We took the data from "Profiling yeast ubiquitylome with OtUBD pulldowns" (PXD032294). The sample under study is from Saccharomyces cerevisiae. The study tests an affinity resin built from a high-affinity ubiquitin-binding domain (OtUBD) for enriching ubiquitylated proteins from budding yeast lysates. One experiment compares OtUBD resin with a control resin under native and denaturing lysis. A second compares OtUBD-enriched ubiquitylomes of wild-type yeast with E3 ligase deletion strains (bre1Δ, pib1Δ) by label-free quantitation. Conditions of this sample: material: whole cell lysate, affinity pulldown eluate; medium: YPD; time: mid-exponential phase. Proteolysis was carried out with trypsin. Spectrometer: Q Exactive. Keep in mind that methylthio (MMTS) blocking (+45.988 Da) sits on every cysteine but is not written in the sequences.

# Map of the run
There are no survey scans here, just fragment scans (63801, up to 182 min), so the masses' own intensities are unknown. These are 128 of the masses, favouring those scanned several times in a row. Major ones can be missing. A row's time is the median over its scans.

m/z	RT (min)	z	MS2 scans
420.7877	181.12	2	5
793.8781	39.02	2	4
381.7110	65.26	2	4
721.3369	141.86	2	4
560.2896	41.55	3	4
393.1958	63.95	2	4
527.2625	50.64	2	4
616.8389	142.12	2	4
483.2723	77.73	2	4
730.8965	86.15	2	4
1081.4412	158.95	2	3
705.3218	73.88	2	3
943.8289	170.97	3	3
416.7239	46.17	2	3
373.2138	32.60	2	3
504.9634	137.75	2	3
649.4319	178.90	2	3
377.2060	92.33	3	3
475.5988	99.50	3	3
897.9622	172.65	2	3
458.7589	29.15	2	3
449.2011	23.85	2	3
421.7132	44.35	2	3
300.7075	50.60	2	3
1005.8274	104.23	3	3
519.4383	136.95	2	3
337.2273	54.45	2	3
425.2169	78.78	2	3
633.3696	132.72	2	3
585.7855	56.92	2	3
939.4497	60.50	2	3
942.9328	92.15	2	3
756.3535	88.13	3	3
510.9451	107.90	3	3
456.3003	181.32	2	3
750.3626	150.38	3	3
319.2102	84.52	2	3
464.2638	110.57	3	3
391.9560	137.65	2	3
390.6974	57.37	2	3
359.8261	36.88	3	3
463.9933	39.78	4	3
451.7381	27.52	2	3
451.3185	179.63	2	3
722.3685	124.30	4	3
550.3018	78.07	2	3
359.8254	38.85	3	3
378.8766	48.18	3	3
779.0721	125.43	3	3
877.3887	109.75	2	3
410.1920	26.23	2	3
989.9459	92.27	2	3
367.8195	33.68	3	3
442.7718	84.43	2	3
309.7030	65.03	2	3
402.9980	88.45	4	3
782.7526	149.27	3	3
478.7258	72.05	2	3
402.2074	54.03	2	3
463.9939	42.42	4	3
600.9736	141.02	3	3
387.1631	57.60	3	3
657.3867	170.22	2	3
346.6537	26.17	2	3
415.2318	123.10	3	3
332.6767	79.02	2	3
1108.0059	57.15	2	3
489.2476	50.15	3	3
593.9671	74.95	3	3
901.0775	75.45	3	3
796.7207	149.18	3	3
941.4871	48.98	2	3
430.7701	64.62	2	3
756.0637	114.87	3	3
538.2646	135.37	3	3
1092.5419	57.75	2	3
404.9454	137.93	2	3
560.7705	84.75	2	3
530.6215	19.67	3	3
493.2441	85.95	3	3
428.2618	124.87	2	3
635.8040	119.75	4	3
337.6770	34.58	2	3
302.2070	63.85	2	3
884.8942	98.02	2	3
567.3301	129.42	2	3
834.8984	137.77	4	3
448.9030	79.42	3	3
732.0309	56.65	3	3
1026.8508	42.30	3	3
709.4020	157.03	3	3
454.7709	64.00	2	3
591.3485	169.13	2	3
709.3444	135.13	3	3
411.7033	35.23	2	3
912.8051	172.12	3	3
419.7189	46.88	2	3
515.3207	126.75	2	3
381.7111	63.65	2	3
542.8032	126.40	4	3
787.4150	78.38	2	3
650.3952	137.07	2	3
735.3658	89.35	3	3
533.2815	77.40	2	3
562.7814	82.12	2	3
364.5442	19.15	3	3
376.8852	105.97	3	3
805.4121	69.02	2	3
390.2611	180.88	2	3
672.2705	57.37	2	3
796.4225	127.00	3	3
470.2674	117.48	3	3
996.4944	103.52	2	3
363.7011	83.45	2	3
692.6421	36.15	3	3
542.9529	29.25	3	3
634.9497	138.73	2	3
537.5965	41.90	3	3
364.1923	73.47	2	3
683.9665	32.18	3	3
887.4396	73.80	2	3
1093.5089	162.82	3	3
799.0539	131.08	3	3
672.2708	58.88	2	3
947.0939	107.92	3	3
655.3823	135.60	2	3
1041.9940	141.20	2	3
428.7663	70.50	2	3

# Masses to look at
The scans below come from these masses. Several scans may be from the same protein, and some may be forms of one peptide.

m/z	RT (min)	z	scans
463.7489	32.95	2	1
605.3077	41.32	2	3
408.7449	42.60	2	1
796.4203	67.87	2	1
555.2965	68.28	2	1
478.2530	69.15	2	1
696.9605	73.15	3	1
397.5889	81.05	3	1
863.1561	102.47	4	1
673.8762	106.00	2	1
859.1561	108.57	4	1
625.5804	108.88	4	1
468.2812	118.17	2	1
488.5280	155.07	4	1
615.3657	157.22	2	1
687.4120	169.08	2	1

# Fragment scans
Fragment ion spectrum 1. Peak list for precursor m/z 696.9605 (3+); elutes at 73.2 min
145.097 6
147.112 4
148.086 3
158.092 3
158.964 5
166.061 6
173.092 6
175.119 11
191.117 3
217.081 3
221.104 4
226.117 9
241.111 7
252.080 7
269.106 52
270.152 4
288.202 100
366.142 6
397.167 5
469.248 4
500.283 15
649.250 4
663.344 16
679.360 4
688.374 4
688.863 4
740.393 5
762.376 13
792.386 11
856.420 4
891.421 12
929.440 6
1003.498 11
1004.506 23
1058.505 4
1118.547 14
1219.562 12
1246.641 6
First choice: MHQDFQEDEHEYPDIR, 0.99
From: Protein-S-isoprenylcysteine O-methyltransferase (STE14, P32584)
Explained peaks: 158.092 [y1-NH3+] | 175.119 [y1+] | 241.111 [a2+] | 269.106 [b2+] | 288.202 [y2+] | 397.167 [b3+] | 500.283 [y4+] | 649.250 [b10++] | 663.344 [y5+] | 792.386 [y6+] | 929.440 [y7+]

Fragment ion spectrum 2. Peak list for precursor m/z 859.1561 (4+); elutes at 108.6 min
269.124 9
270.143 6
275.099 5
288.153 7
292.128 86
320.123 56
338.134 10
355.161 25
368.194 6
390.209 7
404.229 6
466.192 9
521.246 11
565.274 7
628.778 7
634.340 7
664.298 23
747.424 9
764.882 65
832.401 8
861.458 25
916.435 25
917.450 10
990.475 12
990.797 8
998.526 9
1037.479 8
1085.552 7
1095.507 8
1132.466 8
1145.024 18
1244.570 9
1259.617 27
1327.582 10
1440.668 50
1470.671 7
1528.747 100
First choice: SSYQPVSTTNFEHENAIPTASSSHNLLMSQR, 0.90
From: Putative zinc metalloprotease TRE2 (TRE2, Q08693)
Explained peaks: 270.143 [int(PTA)] | 288.153 [int(VST)] | 292.128 [int(YQ)] | 320.123 [b3-H2O+] | 338.134 [b3+] | 390.209 [y3+] | 466.192 [b4+] | 521.246 [y4+] | 634.340 [y5+] | 747.424 [y6+] | 764.882 [y14++] | 861.458 [y7+] | 998.526 [y8+] | 1085.552 [y9+] | 1259.617 [y11+] | 1528.747 [y14+]

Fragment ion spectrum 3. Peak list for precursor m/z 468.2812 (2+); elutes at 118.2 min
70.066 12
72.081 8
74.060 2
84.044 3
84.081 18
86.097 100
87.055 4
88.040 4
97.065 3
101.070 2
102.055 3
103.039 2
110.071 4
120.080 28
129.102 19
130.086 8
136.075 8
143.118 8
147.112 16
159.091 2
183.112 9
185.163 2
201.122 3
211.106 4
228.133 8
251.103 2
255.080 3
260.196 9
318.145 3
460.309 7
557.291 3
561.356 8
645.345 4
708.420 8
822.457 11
First choice: LNFTSIIK, 0.99
From: Putative zinc metalloprotease TRE2 (TRE2, Q08693)
Explained peaks: 74.060 [immonium T] | 84.081 [immonium K-NH3] | 86.097 [immonium L/I] | 87.055 [immonium N] | 120.080 [immonium F] | 129.102 [y1-H2O+] | 130.086 [y1-NH3+] | 147.112 [y1+] | 183.112 [int(SI-H2O)] | 201.122 [int(SI)] | 211.106 [b2-NH3+] | 228.133 [b2+] | 260.196 [y2+] | 460.309 [y4+] | 561.356 [y5+] | 708.420 [y6+] | 822.457 [y7+]

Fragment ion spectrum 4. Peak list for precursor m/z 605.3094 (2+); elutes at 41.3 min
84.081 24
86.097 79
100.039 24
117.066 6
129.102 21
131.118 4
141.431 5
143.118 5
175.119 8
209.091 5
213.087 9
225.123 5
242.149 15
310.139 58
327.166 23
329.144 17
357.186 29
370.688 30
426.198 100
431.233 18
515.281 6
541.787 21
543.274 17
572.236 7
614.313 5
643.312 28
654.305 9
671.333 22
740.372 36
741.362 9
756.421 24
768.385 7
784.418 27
First choice: none found

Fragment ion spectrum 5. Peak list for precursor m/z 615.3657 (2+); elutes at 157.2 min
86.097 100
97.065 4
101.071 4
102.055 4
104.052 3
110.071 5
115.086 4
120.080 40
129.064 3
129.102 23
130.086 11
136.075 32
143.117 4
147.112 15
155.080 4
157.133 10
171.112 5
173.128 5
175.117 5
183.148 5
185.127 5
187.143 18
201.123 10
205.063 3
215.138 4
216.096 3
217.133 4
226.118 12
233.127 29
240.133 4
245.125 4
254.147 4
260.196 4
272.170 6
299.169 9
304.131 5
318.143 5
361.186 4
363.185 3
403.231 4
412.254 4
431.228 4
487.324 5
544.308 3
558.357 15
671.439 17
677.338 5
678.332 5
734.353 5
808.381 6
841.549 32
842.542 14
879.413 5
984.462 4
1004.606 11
First choice: AGPYGILANILK, 0.99
From: Uncharacterized protein YLR287C (YLR287C, Q05881)
Explained peaks: 86.097 [immonium L/I] | 101.071 [a2+] | 129.064 [b2+] | 129.102 [y1-H2O+] | 130.086 [y1-NH3+] | 136.075 [immonium Y] | 143.117 [int(GI-CO)] | 147.112 [y1+] | 155.080 [int(GP)] | 157.133 [int(LA-CO)] | 171.112 [int(GI)] | 185.127 [int(LA)] | 226.118 [b3+] | 260.196 [y2+] | 299.169 [int(LAN)] | 318.143 [int(GPY)] | 412.254 [int(ILAN)] | 431.228 [int(PYGI)] | 487.324 [y4+] | 544.308 [int(PYGIL)] | 558.357 [y5+] | 671.439 [y6+] | 841.549 [y8+] | 1004.606 [y9+]

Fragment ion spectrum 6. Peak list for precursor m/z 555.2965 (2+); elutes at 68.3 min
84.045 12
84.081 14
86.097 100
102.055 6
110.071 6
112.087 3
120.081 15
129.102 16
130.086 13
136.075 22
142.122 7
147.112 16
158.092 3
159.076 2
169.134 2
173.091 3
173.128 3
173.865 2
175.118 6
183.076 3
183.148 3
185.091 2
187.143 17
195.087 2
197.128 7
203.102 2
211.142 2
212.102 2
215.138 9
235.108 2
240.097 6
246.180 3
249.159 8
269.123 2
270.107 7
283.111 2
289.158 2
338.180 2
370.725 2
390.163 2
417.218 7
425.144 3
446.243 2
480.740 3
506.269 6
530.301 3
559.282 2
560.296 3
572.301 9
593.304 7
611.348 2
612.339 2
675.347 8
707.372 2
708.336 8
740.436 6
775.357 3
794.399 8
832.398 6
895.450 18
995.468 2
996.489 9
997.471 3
First choice: ITTSFNEAVK, 0.99
From: Actin-related protein 2/3 complex subunit 3 (ARC18, Q05933)
Explained peaks: 84.045 [immonium E-H2O] | 84.081 [immonium K-NH3] | 86.097 [immonium L/I] | 102.055 [immonium E] | 120.081 [immonium F] | 129.102 [y1-H2O+] | 130.086 [y1-NH3+] | 147.112 [y1+] | 185.091 [int(TT-H2O)] | 187.143 [a2+] | 197.128 [b2-H2O+] | 203.102 [int(TT)] | 215.138 [b2+] | 235.108 [int(SF)] | 246.180 [y2+] | 560.296 [y5+] | 707.372 [y6+] | 775.357 [b7-H2O+] | 794.399 [y7+] | 895.450 [y8+] | 996.489 [y9+]

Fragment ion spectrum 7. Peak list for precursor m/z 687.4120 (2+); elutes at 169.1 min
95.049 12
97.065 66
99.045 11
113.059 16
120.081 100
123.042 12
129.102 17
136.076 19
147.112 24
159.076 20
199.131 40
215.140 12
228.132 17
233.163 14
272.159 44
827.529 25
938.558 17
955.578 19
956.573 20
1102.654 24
First choice: TGIFQNLINLLK, 0.90
From: Inner kinetochore subunit CTF19 (CTF19, Q02732)
Explained peaks: 120.081 [immonium F] | 129.102 [y1-H2O+] | 147.112 [y1+] | 159.076 [b2+] | 228.132 [int(NL)] | 272.159 [b3+] | 827.529 [y7+] | 938.558 [y8-NH3+] | 955.578 [y8+] | 1102.654 [y9+]

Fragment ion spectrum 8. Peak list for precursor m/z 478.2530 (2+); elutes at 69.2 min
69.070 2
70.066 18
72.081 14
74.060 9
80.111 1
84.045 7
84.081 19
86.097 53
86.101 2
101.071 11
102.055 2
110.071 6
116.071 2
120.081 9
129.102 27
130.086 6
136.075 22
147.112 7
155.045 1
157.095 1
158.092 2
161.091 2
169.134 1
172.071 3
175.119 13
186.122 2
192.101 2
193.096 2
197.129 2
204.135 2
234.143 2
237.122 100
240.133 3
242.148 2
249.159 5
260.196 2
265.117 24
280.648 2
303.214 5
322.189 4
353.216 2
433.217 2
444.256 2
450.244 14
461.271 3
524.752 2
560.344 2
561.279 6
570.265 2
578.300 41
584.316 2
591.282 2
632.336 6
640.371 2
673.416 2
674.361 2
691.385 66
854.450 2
First choice: TYIQQFR, 0.99
From: Actin-related protein 2/3 complex subunit 3 (ARC18, Q05933)
Explained peaks: 74.060 [a1+] | 84.045 [immonium Q-NH3] | 86.097 [immonium L/I] | 101.071 [immonium Q] | 120.081 [immonium F] | 136.075 [immonium Y] | 158.092 [y1-NH3+] | 175.119 [y1+] | 237.122 [a2+] | 242.148 [int(IQ)] | 265.117 [b2+] | 322.189 [y2+] | 433.217 [y3-NH3+] | 450.244 [y3+] | 561.279 [y4-NH3+] | 578.300 [y4+] | 674.361 [y5-NH3+] | 691.385 [y5+] | 854.450 [y6+]

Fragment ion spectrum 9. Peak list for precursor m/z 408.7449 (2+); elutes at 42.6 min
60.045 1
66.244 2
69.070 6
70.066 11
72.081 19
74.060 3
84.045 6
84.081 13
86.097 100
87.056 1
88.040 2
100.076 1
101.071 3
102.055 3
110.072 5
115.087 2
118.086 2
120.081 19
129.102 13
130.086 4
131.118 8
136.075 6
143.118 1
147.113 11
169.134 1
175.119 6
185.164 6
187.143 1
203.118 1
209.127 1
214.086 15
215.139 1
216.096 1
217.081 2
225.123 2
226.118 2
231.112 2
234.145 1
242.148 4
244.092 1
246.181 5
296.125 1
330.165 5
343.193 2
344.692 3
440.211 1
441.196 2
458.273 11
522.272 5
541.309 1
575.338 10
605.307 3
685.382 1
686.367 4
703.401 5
First choice: IQSEIVK, 0.85 / other, 0.15
From: AP-2 complex subunit alpha (APL3, P38065)
Explained peaks: 60.045 [immonium S] | 72.081 [immonium V] | 84.045 [immonium E-H2O] | 84.081 [immonium K-NH3] | 86.097 [immonium L/I] | 101.071 [immonium Q] | 102.055 [immonium E] | 129.102 [y1-H2O+] | 130.086 [y1-NH3+] | 147.113 [y1+] | 216.096 [int(QS)] | 217.081 [int(SE)] | 225.123 [b2-NH3+] | 242.148 [b2+] | 246.181 [y2+] | 330.165 [int(SEI)] | 440.211 [b4-H2O+] | 441.196 [b4-NH3+] | 575.338 [y5+] | 685.382 [y6-H2O+] | 686.367 [y6-NH3+] | 703.401 [y6+]

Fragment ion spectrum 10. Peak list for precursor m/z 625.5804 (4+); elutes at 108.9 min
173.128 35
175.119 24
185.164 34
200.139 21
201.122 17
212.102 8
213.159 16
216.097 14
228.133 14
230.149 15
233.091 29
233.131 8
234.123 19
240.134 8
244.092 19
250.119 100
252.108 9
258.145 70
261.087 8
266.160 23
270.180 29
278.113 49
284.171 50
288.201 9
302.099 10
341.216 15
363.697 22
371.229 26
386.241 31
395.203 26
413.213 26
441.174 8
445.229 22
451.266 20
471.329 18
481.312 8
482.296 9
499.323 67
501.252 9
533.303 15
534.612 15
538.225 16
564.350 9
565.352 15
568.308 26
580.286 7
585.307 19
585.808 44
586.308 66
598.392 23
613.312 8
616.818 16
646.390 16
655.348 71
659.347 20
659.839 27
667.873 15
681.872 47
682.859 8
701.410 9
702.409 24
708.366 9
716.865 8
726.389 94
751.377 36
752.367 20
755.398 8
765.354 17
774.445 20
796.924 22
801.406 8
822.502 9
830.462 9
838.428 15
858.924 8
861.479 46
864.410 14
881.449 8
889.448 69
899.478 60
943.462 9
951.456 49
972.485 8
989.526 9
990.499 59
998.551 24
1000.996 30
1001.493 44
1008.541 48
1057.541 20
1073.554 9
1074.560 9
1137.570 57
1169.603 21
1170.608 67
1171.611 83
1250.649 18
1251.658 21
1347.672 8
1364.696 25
First choice: KTGVIVGEDVHNLFTYAK[GG]EHK, 0.90
From: Fructose-bisphosphate aldolase (FBA1, P14540)
Explained peaks: 185.164 [int(VI-CO)] | 200.139 [int(NL-CO)] | 213.159 [int(VI)] | 228.133 [int(NL)] | 230.149 [b2+] | 240.134 [int(TGV-H2O)] | 252.108 [int(HN)] | 258.145 [int(TGV)] | 266.160 [y2-H2O+] | 270.180 [int(GVI)] | 284.171 [y2+] | 302.099 [int(GED)] | 363.697 [y5++] | 371.229 [int(TGVI)] | 386.241 [b4+] | 395.203 [y3-H2O+] | 413.213 [y3+] | 445.229 [y6++] | 471.329 [a5+] | 481.312 [b5-H2O+] | 482.296 [b5-NH3+] | 499.323 [b5+] | 501.252 [y11+++] | 568.308 [b11++] | 580.286 [int(AK[GG]EH)] | 598.392 [b6+] | 616.818 [b12-NH3++] | 655.348 [y4+] | 681.872 [b13++] | 682.859 [y10++] | 726.389 [y5+] | 751.377 [y11++] | 755.398 [b14++] | 796.924 [b15-H2O++] | 889.448 [y6+] | 899.478 [b9+] | 951.456 [y15++] | 972.485 [y7-H2O+] | 990.499 [y7+] | 998.551 [b10+] | 1000.996 [y16++] | 1001.493 [y16++ M+1] | 1057.541 [y17++] | 1137.570 [y8+] | 1250.649 [y9+] | 1251.658 [y9+ M+1] | 1347.672 [y10-NH3+] | 1364.696 [y10+]

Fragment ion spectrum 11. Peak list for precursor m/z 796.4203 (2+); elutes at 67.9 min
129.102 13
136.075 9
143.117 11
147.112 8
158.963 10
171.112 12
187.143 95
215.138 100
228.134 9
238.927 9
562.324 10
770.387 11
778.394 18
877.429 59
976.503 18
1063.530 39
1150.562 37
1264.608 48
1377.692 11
First choice: TLINSSVSNNNSTIK, 0.99
From: AP-2 complex subunit alpha (APL3, P38065)
Explained peaks: 129.102 [y1-H2O+] | 147.112 [y1+] | 187.143 [a2+] | 215.138 [b2+] | 228.134 [int(IN)] | 562.324 [y5+] | 877.429 [y8+] | 976.503 [y9+] | 1063.530 [y10+] | 1150.562 [y11+] | 1264.608 [y12+] | 1377.692 [y13+]

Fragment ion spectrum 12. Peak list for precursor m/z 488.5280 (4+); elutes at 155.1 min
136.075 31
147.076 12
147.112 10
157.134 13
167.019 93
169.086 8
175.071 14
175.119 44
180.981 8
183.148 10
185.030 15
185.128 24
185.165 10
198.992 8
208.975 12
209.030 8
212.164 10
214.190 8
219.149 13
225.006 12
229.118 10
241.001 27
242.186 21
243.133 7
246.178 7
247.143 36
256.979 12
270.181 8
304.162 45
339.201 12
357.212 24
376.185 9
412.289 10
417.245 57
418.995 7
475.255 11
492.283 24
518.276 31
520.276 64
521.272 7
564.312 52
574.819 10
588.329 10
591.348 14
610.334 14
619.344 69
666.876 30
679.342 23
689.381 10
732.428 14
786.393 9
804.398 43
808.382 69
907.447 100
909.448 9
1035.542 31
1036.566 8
First choice: KLDYVLALKVEDFLER, 0.99
From: Small ribosomal subunit protein uS4A (RPS9A, O13516) (or a close relative)
Explained peaks: 136.075 [immonium Y] | 157.134 [int(LA-CO)] | 175.119 [y1+] | 185.128 [int(LA)] | 214.190 [a2+] | 229.118 [int(LD)] | 242.186 [b2+] | 243.133 [int(LE)] | 304.162 [y2+] | 339.201 [b3-H2O+] | 357.212 [b3+] | 376.185 [int(DFL)] | 412.289 [int(ALKV)] | 417.245 [y3+] | 492.283 [a4+] | 518.276 [y8++] | 520.276 [b4+] | 564.312 [y4+] | 574.819 [y9++] | 591.348 [a5+] | 610.334 [y10++] | 619.344 [b5+] | 666.876 [y11++] | 679.342 [y5+] | 732.428 [b6+] | 808.382 [y6+] | 907.447 [y7+] | 1035.542 [y8+]

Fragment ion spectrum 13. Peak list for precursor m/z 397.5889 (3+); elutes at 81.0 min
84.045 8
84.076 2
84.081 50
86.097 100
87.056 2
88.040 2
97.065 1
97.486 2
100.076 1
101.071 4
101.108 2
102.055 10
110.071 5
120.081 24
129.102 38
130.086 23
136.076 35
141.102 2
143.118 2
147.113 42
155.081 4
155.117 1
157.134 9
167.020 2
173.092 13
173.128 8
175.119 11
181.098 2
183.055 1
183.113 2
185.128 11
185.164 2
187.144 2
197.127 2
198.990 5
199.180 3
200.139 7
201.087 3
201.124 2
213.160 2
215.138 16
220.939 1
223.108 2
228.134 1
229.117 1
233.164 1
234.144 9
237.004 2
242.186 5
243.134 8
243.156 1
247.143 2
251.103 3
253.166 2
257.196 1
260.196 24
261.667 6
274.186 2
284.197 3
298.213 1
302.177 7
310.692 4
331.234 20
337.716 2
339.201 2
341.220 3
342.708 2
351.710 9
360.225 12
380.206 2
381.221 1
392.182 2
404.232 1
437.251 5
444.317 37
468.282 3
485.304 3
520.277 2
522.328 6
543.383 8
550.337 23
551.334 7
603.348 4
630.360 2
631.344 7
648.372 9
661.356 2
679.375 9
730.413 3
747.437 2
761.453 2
First choice: KKLDYVLALK, 0.99
From: Small ribosomal subunit protein uS4A (RPS9A, O13516) (or a close relative)
Explained peaks: 84.081 [immonium K-NH3] | 86.097 [immonium L/I] | 88.040 [immonium D] | 101.108 [a1+] | 129.102 [b2++] | 130.086 [y1-NH3+] | 136.076 [immonium Y] | 147.113 [y1+] | 157.134 [int(LA-CO)] | 185.128 [int(LA)] | 185.164 [int(VL-CO)] | 201.124 [int(LD-CO)] | 213.160 [int(VL)] | 229.117 [int(LD)] | 242.186 [y2-H2O+] | 243.156 [b4++] | 257.196 [b2+] | 260.196 [y2+] | 284.197 [int(VLA)] | 298.213 [int(LAL)] | 331.234 [y3+] | 392.182 [int(LDY)] | 444.317 [y4+] | 468.282 [b4-NH3+] | 485.304 [b4+] | 520.277 [int(KLDY)] | 543.383 [y5+] | 630.360 [b5-H2O+] | 631.344 [b5-NH3+] | 648.372 [b5+] | 730.413 [b6-NH3+] | 747.437 [b6+]

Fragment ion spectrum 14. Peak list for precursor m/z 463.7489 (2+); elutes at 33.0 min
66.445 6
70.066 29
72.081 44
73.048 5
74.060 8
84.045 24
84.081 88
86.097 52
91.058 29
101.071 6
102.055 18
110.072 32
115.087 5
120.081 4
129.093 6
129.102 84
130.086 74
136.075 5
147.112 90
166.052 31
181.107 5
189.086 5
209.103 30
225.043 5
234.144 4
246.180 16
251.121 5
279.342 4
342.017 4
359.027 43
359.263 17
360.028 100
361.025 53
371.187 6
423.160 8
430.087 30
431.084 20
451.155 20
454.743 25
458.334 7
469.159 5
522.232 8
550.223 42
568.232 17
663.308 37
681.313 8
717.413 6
First choice: ESDHVLVK, 0.95
From: Protein-S-isoprenylcysteine O-methyltransferase (STE14, P32584)
Explained peaks: 72.081 [immonium V] | 84.045 [immonium E-H2O] | 84.081 [immonium K-NH3] | 86.097 [immonium L/I] | 102.055 [a1+] | 110.072 [immonium H] | 129.102 [y1-H2O+] | 130.086 [y1-NH3+] | 147.112 [y1+] | 189.086 [a2+] | 246.180 [y2+] | 359.263 [y3+] | 451.155 [b4-H2O+] | 454.743 [prec-H2O++] | 458.334 [y4+] | 469.159 [b4+] | 550.223 [b5-H2O+] | 568.232 [b5+] | 663.308 [b6-H2O+] | 681.313 [b6+]

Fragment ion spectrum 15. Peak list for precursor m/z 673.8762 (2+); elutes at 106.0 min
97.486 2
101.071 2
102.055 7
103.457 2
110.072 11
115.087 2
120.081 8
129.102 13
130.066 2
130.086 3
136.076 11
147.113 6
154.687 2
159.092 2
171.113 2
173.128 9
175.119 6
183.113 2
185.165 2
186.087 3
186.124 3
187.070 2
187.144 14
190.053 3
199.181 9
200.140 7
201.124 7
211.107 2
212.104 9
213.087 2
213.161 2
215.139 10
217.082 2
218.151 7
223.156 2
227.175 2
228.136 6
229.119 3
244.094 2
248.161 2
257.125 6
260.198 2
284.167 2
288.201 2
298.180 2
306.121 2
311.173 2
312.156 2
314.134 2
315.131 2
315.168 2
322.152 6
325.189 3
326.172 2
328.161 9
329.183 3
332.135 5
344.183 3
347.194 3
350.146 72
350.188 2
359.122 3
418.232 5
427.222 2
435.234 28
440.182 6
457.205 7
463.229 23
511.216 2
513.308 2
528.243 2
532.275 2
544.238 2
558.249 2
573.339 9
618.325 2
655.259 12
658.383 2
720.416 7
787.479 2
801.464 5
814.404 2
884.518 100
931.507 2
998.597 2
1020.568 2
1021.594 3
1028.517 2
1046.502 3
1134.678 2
First choice: [Gln->pyro-Glu]-QTHIPTIPISTR, 0.98
From: Putative zinc metalloprotease TRE2 (TRE2, Q08693)
Explained peaks: 101.071 [immonium Q] | 110.072 [immonium H] | 173.128 [int(IS-CO)] | 175.119 [y1+] | 183.113 [int(IS-H2O)] | 187.144 [int(TI-CO)] | 201.124 [int(IS)] | 213.087 [b2+] | 215.139 [int(TI)] | 322.152 [a3+] | 332.135 [b3-H2O+] | 350.146 [b3+] | 435.234 [a4+] | 463.229 [b4+] | 573.339 [y5+] | 787.479 [y7+] | 884.518 [y8+] | 1134.678 [y10+]

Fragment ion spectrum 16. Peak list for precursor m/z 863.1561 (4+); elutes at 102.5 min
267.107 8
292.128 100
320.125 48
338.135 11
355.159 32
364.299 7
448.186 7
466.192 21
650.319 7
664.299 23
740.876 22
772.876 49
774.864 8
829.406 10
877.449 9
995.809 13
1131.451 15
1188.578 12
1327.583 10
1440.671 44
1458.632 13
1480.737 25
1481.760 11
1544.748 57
Against scan 2, the neutral mass is about 16.00 Da heavier. Shared peaks include scan 2's b3+ and b4+. Shifted by that mass, divided by the ion's charge: that scan's y7+ to 877.449, y14+ to 1544.748, y14++ to 772.876.
First choice: SSYQPVSTTNFEHENAIPTASSSHNLLM[Oxidation]SQR, 0.60 / other, 0.40
From: Putative zinc metalloprotease TRE2 (TRE2, Q08693), if the peptide is right
Explained peaks: 267.107 [int(EH)] | 292.128 [int(YQ)] | 320.125 [b3-H2O+] | 338.135 [b3+] | 448.186 [b4-H2O+] | 466.192 [b4+] | 650.319 [y5+] | 740.876 [y14-CH4SO++] | 772.876 [y14++] | 829.406 [y15++] | 877.449 [y7+] | 1188.578 [y10+] | 1480.737 [y14-CH4SO+] | 1544.748 [y14+]

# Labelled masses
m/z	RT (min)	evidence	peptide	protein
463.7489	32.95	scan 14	ESDHVLVK	STE14
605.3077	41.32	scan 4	unlabelled	-
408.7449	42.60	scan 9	IQSEIVK	APL3
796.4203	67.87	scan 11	TLINSSVSNNNSTIK	APL3
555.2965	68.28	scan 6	ITTSFNEAVK	ARC18
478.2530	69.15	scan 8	TYIQQFR	ARC18
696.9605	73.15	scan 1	MHQDFQEDEHEYPDIR	STE14
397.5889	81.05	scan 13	KKLDYVLALK	RPS9A (or a close relative)
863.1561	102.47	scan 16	SSYQPVSTTNFEHENAIPTASSSHNLLM[Oxidation]SQR (uncertain)	TRE2, if the peptide is right
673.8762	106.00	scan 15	[Gln->pyro-Glu]-QTHIPTIPISTR	TRE2
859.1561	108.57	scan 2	SSYQPVSTTNFEHENAIPTASSSHNLLMSQR	TRE2
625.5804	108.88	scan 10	KTGVIVGEDVHNLFTYAK[GG]EHK	FBA1
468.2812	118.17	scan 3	LNFTSIIK	TRE2
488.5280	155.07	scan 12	KLDYVLALKVEDFLER	RPS9A (or a close relative)
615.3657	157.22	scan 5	AGPYGILANILK	YLR287C
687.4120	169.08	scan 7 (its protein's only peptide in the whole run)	TGIFQNLINLLK	CTF19 (rests on one peptide)

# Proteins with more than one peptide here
- Scans 1 and 14: 2 peptides of Protein-S-isoprenylcysteine O-methyltransferase (STE14, P32584). These scans cover residues 1-16 and 156-163 of its 239 residues.
- Scans 2, 3 and 15: 3 peptides of Putative zinc metalloprotease TRE2 (TRE2, Q08693). These scans cover residues 3-33, 364-375 and 668-675 of its 809 residues. Scan 16 may belong here too.
- Scans 6 and 8: 2 peptides of Actin-related protein 2/3 complex subunit 3 (ARC18, Q05933). These scans cover residues 86-95 and 134-140 of its 178 residues.
- Scans 9 and 11: 2 peptides of AP-2 complex subunit alpha (APL3, P38065). These scans cover residues 6-20 and 42-48 of its 1025 residues.
- Scans 12 and 13: 2 peptides of Small ribosomal subunit protein uS4A (RPS9A, O13516). These scans cover residues 91-107 of its 197 residues. Each could also come from a close relative.